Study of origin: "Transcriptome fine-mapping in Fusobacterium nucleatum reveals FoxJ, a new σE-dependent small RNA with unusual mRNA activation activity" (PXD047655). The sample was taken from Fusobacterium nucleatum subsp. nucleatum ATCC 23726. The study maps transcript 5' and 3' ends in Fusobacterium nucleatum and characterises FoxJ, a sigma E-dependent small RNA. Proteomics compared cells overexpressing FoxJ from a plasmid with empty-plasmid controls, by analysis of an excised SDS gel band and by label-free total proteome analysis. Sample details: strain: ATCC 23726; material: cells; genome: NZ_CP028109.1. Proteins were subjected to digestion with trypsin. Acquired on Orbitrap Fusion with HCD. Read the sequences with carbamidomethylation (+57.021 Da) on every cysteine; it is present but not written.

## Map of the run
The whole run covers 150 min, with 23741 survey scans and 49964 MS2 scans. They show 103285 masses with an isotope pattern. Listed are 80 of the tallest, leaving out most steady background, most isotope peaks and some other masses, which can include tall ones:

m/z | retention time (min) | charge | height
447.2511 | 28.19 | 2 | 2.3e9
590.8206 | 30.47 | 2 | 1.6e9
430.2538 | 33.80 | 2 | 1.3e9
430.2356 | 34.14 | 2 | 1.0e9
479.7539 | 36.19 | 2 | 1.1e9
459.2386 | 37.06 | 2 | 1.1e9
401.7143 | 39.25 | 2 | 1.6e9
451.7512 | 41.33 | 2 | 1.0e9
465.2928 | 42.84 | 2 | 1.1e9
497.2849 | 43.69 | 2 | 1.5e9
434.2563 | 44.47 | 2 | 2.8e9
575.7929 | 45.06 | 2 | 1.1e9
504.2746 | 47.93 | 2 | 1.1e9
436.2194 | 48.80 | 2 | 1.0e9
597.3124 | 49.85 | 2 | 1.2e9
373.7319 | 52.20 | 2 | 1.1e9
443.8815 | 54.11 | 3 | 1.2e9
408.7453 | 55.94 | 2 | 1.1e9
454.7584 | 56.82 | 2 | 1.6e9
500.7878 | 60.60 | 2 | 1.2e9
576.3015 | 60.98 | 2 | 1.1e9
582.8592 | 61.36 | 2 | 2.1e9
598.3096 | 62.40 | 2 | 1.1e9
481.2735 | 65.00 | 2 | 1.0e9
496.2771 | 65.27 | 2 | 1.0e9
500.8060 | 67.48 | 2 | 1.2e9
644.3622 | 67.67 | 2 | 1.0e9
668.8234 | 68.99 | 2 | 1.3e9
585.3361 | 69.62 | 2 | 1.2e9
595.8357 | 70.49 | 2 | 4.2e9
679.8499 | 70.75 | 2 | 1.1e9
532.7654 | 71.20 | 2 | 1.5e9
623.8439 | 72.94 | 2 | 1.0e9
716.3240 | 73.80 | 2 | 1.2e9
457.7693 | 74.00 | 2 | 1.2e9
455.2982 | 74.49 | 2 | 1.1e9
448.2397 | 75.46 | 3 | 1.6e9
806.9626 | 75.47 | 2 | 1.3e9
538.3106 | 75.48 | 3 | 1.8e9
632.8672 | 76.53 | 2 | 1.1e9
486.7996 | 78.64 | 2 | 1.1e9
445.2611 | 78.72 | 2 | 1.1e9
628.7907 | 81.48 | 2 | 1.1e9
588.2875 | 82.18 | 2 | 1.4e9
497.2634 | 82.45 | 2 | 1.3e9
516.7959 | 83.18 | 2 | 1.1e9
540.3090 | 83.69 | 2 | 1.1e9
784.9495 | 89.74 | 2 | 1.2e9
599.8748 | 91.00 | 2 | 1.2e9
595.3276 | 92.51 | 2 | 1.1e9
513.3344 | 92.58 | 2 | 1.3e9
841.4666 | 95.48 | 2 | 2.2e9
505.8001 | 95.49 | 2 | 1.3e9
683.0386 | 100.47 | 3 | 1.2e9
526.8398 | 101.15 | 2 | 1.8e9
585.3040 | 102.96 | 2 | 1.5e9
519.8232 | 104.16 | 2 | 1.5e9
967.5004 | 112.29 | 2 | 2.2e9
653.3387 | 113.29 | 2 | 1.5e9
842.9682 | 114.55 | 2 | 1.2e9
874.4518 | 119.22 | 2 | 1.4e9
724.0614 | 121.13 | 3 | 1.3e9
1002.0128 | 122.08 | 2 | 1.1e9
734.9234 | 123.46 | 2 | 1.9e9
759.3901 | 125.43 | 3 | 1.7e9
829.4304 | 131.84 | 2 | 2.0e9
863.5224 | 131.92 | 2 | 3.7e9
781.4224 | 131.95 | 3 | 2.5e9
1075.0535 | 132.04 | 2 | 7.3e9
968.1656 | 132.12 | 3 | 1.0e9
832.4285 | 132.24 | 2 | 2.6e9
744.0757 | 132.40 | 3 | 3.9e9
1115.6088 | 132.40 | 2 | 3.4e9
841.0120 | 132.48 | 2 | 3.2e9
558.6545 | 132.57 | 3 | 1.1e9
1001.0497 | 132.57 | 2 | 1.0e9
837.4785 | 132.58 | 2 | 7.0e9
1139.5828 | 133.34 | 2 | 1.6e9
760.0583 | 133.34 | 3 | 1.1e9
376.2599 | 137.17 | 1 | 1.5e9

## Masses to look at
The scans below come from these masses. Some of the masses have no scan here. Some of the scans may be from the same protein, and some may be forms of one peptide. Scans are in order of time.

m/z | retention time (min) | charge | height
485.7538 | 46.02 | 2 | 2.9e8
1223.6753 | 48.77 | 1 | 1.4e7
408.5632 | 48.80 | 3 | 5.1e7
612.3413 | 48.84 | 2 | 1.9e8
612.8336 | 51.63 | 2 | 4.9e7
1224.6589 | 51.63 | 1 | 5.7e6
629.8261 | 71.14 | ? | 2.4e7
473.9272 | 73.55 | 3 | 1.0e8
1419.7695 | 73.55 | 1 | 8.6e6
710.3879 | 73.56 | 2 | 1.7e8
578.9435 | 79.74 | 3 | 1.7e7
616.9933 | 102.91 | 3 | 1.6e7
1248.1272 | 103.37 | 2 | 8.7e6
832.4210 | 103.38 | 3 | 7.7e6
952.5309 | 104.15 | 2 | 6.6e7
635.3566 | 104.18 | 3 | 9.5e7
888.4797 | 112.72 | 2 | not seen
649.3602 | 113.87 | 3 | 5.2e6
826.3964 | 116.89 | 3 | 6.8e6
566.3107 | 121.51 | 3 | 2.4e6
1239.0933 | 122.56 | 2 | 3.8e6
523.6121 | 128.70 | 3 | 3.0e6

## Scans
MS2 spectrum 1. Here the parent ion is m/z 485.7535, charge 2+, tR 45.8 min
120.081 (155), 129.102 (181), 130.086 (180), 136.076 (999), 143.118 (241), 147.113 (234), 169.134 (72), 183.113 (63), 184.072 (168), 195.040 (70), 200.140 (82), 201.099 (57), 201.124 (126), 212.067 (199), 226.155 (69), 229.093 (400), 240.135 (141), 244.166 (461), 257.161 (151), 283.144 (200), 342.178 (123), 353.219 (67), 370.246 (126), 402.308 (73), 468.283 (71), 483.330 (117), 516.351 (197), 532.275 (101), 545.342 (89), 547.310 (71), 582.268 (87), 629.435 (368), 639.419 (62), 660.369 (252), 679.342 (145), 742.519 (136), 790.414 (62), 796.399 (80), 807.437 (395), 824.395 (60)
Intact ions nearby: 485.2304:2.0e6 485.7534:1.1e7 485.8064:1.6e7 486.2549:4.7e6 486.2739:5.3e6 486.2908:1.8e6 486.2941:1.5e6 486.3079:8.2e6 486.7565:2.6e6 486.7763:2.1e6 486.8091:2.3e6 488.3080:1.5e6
Plausible peptides: {"YFDRLEK": "99%"}
Assigned peaks: 136.08: imm Y; 807.44: y6; 660.37: y5; 147.11: y1; 283.14: a2; 129.10: y1-H2O; 130.09: y1-NH3; 120.08: imm F; 545.34: y4; 582.27: b4; 796.40: a6; 790.41: y6-NH3; 824.40: b6

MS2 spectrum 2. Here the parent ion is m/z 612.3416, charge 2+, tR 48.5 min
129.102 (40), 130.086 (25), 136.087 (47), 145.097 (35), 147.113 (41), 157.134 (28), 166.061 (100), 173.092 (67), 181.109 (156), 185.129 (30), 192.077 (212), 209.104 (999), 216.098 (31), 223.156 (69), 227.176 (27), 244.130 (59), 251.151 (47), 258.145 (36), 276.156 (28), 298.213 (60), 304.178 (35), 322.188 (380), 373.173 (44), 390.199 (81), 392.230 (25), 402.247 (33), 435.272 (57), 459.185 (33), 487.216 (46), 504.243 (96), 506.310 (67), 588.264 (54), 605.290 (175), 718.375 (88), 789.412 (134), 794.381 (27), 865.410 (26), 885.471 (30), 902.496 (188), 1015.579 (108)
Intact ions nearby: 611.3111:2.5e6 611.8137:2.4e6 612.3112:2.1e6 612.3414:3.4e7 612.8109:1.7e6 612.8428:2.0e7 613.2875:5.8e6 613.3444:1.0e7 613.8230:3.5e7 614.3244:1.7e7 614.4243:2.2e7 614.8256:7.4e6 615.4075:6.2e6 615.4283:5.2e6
Plausible peptides: {"AHILAITNNEK": "99%"}
Assigned peaks: 209.10: b2; 322.19: b3; 902.50: y8; 605.29: y5; 181.11: a2; 789.41: y7; 1015.58: y9; 504.24: y4; 718.38: y6; 390.20: y3; 223.16: int(HI-CO); 506.31: b5; 298.21: int(ILA); 435.27: b4; 588.26: y5-NH3; 251.15: int(HI); 487.22: y4-NH3; 373.17: y3-NH3; 147.11: y1; 129.10: y1-H2O; 258.15: y2-H2O; 304.18: b3-H2O; 459.19: int(TNNE); 216.10: int(TN); 885.47: y8-NH3; 185.13: int(LA); 157.13: int(LA-CO); 276.16: y2; 227.18: int(IL); 130.09: y1-NH3

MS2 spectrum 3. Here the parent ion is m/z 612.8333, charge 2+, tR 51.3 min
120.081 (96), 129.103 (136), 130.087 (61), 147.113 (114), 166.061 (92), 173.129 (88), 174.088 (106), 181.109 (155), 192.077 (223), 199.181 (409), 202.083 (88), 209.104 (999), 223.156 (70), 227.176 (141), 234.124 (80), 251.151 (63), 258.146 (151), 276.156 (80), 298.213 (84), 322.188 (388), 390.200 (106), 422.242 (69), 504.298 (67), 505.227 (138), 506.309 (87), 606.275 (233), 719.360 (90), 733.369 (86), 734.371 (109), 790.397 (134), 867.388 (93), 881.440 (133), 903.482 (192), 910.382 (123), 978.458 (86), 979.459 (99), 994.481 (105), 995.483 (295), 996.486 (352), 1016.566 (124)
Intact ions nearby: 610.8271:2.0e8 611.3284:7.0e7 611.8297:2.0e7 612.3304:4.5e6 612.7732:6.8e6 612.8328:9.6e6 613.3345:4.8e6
Against scan 2, the neutral mass is about 0.98 Da heavier. Shared peaks include that scan's b2, b3, b5, y1, y2 and y3. Shifted by that mass: scan 2's y4 to 505.23, y5 to 606.28, y6 to 719.36, y7 to 790.40, y8 to 903.48.
Plausible peptides: {"AHILAITN(+0.98)NEK": "90%", "AHILAITNN(+0.98)EK": "5%"}
Assigned peaks (first sequence): 209.10: b2; 199.18: int(IL-CO); 322.19: b3; 606.28: y5; 903.48: y8; 181.11: a2; 258.15: y2-H2O; 227.18: int(IL); 505.23: y4; 129.10: y1-H2O; 790.40: y7; 1016.57: y9; 147.11: y1; 390.20: y3; 719.36: y6; 506.31: b5; 298.21: int(ILA); 276.16: y2; 223.16: int(HI-CO); 251.15: int(HI); 130.09: y1-NH3

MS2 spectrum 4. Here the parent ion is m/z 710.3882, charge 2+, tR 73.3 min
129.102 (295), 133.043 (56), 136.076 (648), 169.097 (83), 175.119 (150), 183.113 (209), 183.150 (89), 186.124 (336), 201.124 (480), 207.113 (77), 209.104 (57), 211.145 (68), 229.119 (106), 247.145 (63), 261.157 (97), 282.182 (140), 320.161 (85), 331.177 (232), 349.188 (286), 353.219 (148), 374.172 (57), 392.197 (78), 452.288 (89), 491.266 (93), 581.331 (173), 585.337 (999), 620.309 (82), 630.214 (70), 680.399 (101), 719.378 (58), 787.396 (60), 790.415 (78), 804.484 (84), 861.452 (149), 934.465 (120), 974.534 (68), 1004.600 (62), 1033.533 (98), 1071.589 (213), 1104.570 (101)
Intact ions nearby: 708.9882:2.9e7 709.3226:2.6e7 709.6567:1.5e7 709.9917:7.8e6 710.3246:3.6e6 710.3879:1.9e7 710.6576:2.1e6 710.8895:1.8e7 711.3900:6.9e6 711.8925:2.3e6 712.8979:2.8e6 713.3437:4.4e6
Plausible peptides: {"GKYPLAAVEVMNK": "99%"}
Assigned peaks: 136.08: imm Y; 186.12: b2; 129.10: y1-H2O; 349.19: b3; 331.18: b3-H2O; 1071.59: y10; 581.33: int(PLAAVE); 861.45: y8; 353.22: int(PLAA); 282.18: int(PLA); 261.16: y2; 491.27: y4; 452.29: int(PLAAV); 169.10: b2-NH3; 620.31: y5; 392.20: y3; 790.42: y7; 974.53: y9; 719.38: y6
Further peaks fit a co-eluting peptide: EVYACCTHAVFSDPAIER (3+, m/z 708.99): 175.12: y1; 229.12: b2; 585.34: y5; 787.40: y7; 934.47: y8; 1033.53: y9; 1104.57: y10

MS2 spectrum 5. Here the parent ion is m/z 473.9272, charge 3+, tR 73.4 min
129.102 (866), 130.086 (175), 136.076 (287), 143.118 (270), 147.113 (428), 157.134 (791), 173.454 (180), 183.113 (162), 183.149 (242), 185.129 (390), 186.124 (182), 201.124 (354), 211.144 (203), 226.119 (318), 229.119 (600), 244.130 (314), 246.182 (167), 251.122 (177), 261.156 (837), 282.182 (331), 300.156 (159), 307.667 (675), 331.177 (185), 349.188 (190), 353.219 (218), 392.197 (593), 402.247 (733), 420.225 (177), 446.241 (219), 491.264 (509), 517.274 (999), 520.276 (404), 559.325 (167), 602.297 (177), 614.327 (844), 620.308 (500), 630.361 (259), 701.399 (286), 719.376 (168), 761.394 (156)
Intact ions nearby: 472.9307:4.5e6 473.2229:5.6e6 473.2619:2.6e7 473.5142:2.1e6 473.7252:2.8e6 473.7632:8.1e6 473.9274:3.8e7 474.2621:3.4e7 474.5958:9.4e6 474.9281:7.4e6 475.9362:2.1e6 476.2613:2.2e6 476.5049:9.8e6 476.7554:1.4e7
Same neutral mass as scan 4, in a different charge state and at about the same time. Recurring here: scan 4's b2, b3, y2, y3, y4, y5 and y6.
Plausible peptides: {"GKYPLAAVEVMNK": "99%"}
Assigned peaks: 129.10: y1-H2O; 261.16: y2; 392.20: y3; 491.26: y4; 620.31: y5; 147.11: y1; 282.18: int(PLA); 244.13: y2-NH3; 136.08: imm Y; 701.40: b7; 630.36: b6; 446.24: b4; 353.22: int(PLAA); 349.19: b3; 331.18: b3-H2O; 186.12: b2; 602.30: y5-H2O; 130.09: y1-NH3; 719.38: y6; 559.33: b5; 300.16: int(AVE)

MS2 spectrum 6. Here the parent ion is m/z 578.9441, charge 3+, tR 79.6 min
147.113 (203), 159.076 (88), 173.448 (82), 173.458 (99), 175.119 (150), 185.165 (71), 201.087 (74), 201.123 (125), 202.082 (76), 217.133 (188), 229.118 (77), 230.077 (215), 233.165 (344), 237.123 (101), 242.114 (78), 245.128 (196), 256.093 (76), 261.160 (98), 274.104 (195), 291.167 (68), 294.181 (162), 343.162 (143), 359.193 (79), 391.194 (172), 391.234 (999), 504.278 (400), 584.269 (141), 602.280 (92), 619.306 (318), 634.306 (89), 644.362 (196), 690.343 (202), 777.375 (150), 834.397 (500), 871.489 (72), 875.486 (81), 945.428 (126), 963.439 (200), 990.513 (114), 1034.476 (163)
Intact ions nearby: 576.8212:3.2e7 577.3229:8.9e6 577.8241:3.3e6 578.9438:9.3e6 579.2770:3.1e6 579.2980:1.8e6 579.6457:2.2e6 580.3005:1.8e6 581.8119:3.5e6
Plausible peptides: {"NDITSAVAEGSADISER": "99%"}
Assigned peaks: 834.40: y8; 504.28: y4; 619.31: y5; 230.08: b2; 690.34: y6; 963.44: y9; 274.10: int(EGS); 391.19: y3; 1034.48: y10; 175.12: y1; 777.38: y7; 343.16: b3; 584.27: b6-H2O; 945.43: y9-H2O; 201.12: int(IS); 602.28: b6; 159.08: int(SA); 359.19: int(TSAV); 229.12: int(DI); 202.08: a2; 256.09: int(EGS-H2O); 201.09: int(AE)

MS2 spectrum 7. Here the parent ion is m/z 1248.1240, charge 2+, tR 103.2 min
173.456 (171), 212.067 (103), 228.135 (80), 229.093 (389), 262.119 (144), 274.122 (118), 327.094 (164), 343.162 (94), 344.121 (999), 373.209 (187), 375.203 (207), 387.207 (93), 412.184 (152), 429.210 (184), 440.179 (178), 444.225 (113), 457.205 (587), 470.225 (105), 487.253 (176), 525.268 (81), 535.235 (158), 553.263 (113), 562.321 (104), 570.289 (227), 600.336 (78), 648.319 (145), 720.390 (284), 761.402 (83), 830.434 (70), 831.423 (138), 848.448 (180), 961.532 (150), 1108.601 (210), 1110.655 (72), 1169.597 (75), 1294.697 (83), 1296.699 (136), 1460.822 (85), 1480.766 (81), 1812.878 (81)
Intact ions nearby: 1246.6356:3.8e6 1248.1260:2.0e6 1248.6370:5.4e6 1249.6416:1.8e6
Plausible peptides: {"NNDIIIATCGESVFIQGTTNSIK": "99%"}
Assigned peaks: 344.12: b3; 457.21: b4; 229.09: b2; 720.39: y7; 570.29: b5; 1108.60: y10; 429.21: a4; 848.45: y8; 440.18: b4-NH3; 327.09: b3-NH3; 961.53: y9; 831.42: y8-NH3; 553.26: b5-NH3; 562.32: y5; 212.07: b2-NH3; 343.16: int(NDI); 1294.70: y12; 1480.77: y14; 1812.88: y17; 830.43: y8-H2O

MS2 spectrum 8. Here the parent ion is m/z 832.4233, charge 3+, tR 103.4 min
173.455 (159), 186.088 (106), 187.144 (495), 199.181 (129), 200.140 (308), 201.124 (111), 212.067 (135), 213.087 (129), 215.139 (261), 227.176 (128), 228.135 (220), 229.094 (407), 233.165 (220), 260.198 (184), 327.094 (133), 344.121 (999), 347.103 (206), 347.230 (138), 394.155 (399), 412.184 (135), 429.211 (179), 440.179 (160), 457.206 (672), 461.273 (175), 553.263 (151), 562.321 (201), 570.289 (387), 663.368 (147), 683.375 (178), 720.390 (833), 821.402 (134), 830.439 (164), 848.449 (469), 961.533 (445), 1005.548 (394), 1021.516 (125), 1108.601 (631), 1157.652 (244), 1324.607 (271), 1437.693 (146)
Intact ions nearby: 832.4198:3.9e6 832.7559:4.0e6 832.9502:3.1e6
Same neutral mass as scan 7, at another charge and at about the same time. Shared peaks include scan 7's b3, b4, b5, y5, y7, y8, y9 and y10.
Plausible peptides: {"NNDIIIATCGESVFIQGTTNSIK": "99%"}
Assigned peaks: 344.12: b3; 720.39: y7; 457.21: b4; 1108.60: y10; 848.45: y8; 961.53: y9; 229.09: b2; 570.29: b5; 347.10: int(CGE); 562.32: y5; 260.20: y2; 429.21: a4; 683.38: b6; 461.27: y4; 830.44: y8-H2O; 440.18: b4-NH3; 553.26: b5-NH3; 663.37: y6; 347.23: y3; 212.07: b2-NH3; 327.09: b3-NH3; 199.18: int(II-CO); 227.18: int(II); 201.12: int(SI); 186.09: int(QG)

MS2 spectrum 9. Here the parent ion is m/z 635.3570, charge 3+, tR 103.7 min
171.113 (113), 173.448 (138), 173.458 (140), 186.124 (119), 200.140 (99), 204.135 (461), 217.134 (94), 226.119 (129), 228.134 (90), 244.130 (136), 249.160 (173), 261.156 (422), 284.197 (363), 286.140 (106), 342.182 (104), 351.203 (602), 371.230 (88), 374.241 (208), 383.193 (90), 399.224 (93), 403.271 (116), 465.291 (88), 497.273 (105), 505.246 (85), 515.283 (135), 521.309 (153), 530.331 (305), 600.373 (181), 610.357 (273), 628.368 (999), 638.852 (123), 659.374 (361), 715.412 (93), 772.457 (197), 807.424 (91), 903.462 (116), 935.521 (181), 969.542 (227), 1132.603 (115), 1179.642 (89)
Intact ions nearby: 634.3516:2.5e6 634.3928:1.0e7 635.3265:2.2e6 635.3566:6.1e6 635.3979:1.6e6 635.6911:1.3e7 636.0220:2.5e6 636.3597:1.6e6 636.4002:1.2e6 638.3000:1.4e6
Plausible peptides: {"KVDATIPPFYIEGVINK": "99%"}
Assigned peaks: 628.37: b6; 261.16: y2; 659.37: y6; 530.33: y5; 610.36: b6-H2O; 969.54: b9; 374.24: y3; 772.46: y7; 935.52: y8; 600.37: a6; 244.13: y2-NH3; 515.28: b5; 638.85: y11 2+; 1132.60: b10; 286.14: int(VDA); 497.27: b5-H2O; 342.18: int(PPF); 200.14: int(IN-CO); 399.22: int(IEGV); 228.13: int(IN); 1179.64: y10; 505.25: int(PPFY)

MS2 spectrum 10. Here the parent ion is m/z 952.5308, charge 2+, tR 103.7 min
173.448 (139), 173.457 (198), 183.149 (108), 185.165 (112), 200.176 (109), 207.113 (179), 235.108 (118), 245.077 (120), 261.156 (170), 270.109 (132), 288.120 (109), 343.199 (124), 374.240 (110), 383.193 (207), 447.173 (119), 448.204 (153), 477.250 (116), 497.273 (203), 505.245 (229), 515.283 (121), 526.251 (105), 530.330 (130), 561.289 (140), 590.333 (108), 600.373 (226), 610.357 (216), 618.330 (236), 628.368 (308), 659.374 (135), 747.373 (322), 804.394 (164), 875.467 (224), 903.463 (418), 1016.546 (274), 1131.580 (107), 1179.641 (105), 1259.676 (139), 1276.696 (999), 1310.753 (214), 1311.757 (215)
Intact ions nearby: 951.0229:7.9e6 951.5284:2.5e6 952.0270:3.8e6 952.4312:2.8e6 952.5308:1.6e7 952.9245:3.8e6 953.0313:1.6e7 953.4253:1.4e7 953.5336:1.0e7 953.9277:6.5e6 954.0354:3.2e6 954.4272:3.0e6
The same neutral mass as scan 9, in a different charge state and at about the same time. Shared peaks include that scan's b5, b6, y2, y3, y5, y6 and y10.
Plausible peptides: {"KVDATIPPFYIEGVINK": "99%"}
Assigned peaks: 1276.70: y11; 747.37: int(PPFYIE); 628.37: b6; 618.33: int(PPFYI); 505.25: int(PPFY); 600.37: a6; 610.36: b6-H2O; 497.27: b5-H2O; 261.16: y2; 1259.68: y11-NH3; 659.37: y6; 270.11: int(DAT-H2O); 530.33: y5; 343.20: b3; 515.28: b5; 374.24: y3; 200.18: a2; 288.12: int(DAT); 1179.64: y10

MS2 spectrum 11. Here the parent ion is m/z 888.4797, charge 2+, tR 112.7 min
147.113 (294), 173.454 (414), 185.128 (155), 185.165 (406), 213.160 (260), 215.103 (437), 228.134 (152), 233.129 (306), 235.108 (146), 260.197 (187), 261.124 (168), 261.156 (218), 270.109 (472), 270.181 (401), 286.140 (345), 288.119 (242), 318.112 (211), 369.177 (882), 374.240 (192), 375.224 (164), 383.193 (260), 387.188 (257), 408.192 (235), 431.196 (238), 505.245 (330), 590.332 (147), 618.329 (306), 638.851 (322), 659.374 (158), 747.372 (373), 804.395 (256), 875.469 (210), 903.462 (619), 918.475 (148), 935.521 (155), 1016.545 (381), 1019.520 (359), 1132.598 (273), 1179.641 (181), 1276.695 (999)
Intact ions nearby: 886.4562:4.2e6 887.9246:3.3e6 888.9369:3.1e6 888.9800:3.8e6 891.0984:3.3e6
Relative to scan 10, the neutral mass is about 128.10 Da lighter. Recurring here: scan 10's y2, y3, y6, y10 and y11. Moved by the same mass: scan 10's b3 to 215.10 (b2 here), b5 to 387.19 (b4 here).
Plausible peptides: {"VDATIPPFYIEGVINK": "99%"}
Assigned peaks: 1276.70: y11; 369.18: b4-H2O; 270.11: int(DAT-H2O); 215.10: b2; 270.18: int(GVI); 747.37: int(PPFYIE); 286.14: b3; 505.25: int(PPFY); 638.85: y11 2+; 618.33: int(PPFYI); 147.11: y1; 387.19: b4; 288.12: int(DAT); 408.19: int(PFY); 261.16: y2; 374.24: y3; 1179.64: y10; 659.37: y6; 935.52: y8

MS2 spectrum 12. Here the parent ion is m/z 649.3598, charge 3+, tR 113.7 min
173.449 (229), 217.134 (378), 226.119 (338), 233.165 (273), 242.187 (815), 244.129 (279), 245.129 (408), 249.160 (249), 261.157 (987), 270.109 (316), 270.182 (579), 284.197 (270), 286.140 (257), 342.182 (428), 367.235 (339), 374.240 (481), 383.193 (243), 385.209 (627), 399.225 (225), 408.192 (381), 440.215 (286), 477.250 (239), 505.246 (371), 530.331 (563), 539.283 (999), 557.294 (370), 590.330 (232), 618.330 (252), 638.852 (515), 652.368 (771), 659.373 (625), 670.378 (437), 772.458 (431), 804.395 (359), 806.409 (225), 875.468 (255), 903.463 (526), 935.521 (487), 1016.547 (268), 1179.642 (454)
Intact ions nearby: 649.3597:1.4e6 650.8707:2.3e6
Compared with scan 9, this peptide measures about 42.01 Da heavier. The peaks in common include that scan's y2, y3, y5, y6, y7, y8, y10 and y11 2+. Shifted by that mass: scan 9's b5 to 557.29, b6 to 670.38.
Plausible peptides: {"(+42.01)-KVDATIPPFYIEGVINK": "70%", "K(+42.01)VDATIPPFYIEGVINK": "15%"}
Assigned peaks (first sequence): 539.28: b5-H2O; 261.16: y2; 242.19: a2; 652.37: b6-H2O; 385.21: b3; 659.37: y6; 270.18: b2; 530.33: y5; 638.85: y11 2+; 935.52: y8; 374.24: y3; 1179.64: y10; 670.38: b6; 772.46: y7; 342.18: int(PPF); 245.13: int(PF); 408.19: int(PFY); 217.13: int(PF-CO); 505.25: int(PPFY); 557.29: b5; 244.13: y2-NH3; 286.14: int(VDA); 618.33: int(PPFYI); 590.33: y10 2+; 399.23: int(IEGV)

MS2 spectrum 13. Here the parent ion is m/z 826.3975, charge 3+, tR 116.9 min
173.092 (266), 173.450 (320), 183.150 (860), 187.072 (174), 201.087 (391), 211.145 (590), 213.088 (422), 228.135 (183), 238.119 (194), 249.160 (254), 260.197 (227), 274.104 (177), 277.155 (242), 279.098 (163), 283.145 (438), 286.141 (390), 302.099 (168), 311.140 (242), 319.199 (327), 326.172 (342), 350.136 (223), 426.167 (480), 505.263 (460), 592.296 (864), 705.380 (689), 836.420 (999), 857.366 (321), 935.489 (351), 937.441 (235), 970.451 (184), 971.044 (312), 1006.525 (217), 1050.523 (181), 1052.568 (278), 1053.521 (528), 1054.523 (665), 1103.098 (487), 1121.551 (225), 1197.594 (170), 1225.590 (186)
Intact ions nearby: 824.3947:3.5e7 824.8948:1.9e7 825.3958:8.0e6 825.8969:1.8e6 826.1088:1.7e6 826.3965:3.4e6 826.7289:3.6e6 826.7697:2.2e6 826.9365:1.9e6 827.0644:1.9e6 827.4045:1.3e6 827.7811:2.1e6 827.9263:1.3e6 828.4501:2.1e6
Plausible peptides: {"AEANDVAN(+0.98)AILDGTDAVMLSGETAK": "30%", "AEAN(+0.98)DVANAILDGTDAVMLSGETAK": "30%", "AEAN(+0.98)DVANAIIDGTDAVMLSGETAK": "30%"}
Assigned peaks (first sequence): 836.42: y8; 592.30: y6; 705.38: y7; 505.26: y5; 201.09: b2; 286.14: int(DVA); 935.49: y9; 319.20: y3; 857.37: b9; 173.09: a2; 1121.55: y11; 1006.53: y10; 970.45: b10; 274.10: int(DGT)

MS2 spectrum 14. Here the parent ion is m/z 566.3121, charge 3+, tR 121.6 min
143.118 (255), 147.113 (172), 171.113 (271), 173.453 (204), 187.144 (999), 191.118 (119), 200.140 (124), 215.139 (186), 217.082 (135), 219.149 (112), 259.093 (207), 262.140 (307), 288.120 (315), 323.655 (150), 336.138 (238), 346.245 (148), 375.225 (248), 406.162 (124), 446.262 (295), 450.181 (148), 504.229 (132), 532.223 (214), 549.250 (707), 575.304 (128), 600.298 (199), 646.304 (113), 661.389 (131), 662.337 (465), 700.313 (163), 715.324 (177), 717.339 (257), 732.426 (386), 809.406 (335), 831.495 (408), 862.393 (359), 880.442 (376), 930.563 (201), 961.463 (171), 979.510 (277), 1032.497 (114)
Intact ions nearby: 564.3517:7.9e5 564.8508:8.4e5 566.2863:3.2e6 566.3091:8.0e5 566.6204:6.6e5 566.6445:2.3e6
Plausible peptides: {"TLEEFFVVAESVAKK": "99%"}
Assigned peaks: 187.14: a2; 831.50: y8; 732.43: y7; 288.12: int(AES); 930.56: y9; 215.14: b2; 147.11: y1; 346.25: y3; 661.39: y6; 406.16: int(EEF)
Further peaks fit a co-eluting peptide: MGFVNPAVAFSEALDK (3+, m/z 565.95): 262.14: y2; 336.14: b3; 375.23: y3; 446.26: y4; 549.25: b5; 575.30: y5; 646.30: b6; 662.34: y6; 717.34: b7; 809.41: y7; 880.44: y8; 979.51: y9

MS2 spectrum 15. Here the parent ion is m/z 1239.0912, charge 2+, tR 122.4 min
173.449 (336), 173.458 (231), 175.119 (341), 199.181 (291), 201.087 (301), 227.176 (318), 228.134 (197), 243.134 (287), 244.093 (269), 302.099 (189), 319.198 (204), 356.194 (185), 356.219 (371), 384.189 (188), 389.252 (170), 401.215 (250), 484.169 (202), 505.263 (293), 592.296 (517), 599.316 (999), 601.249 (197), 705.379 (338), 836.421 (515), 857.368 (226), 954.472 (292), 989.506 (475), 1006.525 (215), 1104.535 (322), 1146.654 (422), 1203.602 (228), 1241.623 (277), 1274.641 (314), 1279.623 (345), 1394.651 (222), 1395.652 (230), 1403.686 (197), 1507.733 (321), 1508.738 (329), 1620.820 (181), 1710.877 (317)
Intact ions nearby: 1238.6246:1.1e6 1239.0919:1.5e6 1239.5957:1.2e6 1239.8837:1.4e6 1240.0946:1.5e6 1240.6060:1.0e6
Plausible peptides: {"AEAN(+0.98)DVANAILDGTDAVMLSGETAK": "45%", "AEAN(+0.98)DVANAIIDGTDAVMLSGETAK": "45%"}
Assigned peaks (first sequence): 592.30: y6; 836.42: y8; 989.51: y10-NH3; 1279.62: y13; 705.38: y7; 1508.74: y15 M+1; 1104.54: y11-NH3; 1507.73: y15; 227.18: int(IL); 201.09: b2; 505.26: y5; 199.18: int(IL-CO); 1395.65: y14 M+1; 857.37: b9; 1394.65: y14; 1006.53: y10; 319.20: y3; 484.17: b5-H2O; 601.25: b6; 302.10: int(AN(+0.98)D); 356.19: int(VANA); 1620.82: y16

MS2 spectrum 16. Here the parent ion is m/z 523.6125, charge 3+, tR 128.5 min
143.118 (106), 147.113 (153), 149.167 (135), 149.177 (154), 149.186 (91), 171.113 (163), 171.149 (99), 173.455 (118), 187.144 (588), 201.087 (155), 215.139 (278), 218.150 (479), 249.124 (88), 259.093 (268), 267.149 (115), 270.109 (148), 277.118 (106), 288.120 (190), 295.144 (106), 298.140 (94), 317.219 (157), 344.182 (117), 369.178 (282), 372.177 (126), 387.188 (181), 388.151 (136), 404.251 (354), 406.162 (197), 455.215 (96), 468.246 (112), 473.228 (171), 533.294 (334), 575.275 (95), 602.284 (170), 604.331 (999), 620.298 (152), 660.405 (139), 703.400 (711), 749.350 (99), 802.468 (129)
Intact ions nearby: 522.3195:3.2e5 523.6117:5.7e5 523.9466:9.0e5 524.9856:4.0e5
Compared with scan 14, this peptide measures about 128.10 Da lighter. Recurring here: that scan's b2 and y1. Shifted by that mass: that scan's y3 to 218.15 (y2 here), y6 to 533.29 (y5 here), y7 to 604.33 (y6 here), y8 to 703.40 (y7 here), y9 to 802.47 (y8 here).
Plausible peptides: {"TLEEFFVVAESVAK": "99%"}
Assigned peaks: 604.33: y6; 703.40: y7; 187.14: a2; 218.15: y2; 404.25: y4; 533.29: y5; 215.14: b2; 259.09: int(EE); 406.16: int(EEF); 288.12: int(AES); 387.19: int(VAES); 473.23: b4; 602.28: b5-H2O; 171.11: int(VA); 317.22: y3; 201.09: int(AE); 147.11: y1; 620.30: b5; 270.11: int(AES-H2O); 388.15: int(EEF-H2O); 802.47: y8; 372.18: int(LEE); 344.18: b3; 267.15: y5 2+; 295.14: int(FF); 143.12: int(VA-CO); 277.12: int(EF); 749.35: b6-H2O; 455.22: b4-H2O; 249.12: int(EF-CO)

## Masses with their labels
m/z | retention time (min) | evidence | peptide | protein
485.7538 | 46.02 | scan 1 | YFDRLEK | lysS
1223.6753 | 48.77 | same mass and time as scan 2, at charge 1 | AHILAITNNEK | pyk
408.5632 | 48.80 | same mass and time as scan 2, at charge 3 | AHILAITNNEK | pyk
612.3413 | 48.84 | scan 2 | AHILAITNNEK | pyk
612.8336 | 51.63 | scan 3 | AHILAITN(+0.98)NEK (site uncertain) | pyk
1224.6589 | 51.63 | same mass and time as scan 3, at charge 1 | AHILAITN(+0.98)NEK (site uncertain) | pyk
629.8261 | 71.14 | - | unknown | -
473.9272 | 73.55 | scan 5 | GKYPLAAVEVMNK | pyk
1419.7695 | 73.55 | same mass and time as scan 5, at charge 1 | GKYPLAAVEVMNK | pyk
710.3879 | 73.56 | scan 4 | GKYPLAAVEVMNK | pyk
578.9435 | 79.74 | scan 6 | NDITSAVAEGSADISER | pyk
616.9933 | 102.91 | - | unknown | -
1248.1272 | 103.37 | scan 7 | NNDIIIATCGESVFIQGTTNSIK | pyk
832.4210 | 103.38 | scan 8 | NNDIIIATCGESVFIQGTTNSIK | pyk
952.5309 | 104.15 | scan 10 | KVDATIPPFYIEGVINK | pyk
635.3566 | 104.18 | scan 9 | KVDATIPPFYIEGVINK | pyk
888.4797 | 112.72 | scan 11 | VDATIPPFYIEGVINK | pyk
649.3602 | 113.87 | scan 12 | (+42.01)-KVDATIPPFYIEGVINK (site uncertain) | pyk
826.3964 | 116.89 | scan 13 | AEANDVAN(+0.98)AILDGTDAVMLSGETAK (site uncertain) | pyk
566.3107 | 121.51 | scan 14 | TLEEFFVVAESVAKK | pyk
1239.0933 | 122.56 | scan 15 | AEAN(+0.98)DVANAILDGTDAVMLSGETAK (I or L uncertain) | pyk
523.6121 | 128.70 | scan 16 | TLEEFFVVAESVAK | pyk

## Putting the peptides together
- Scans 2, 3, 4, 5, 6, 7, 8, 9, 10, 11, 12, 13, 14, 15 and 16: 9 peptides of Pyruvate kinase (pyk, D5RFQ4). These scans cover residues 296-333, 337-370, 396-406, 427-441 and 447-469 of its 475 residues.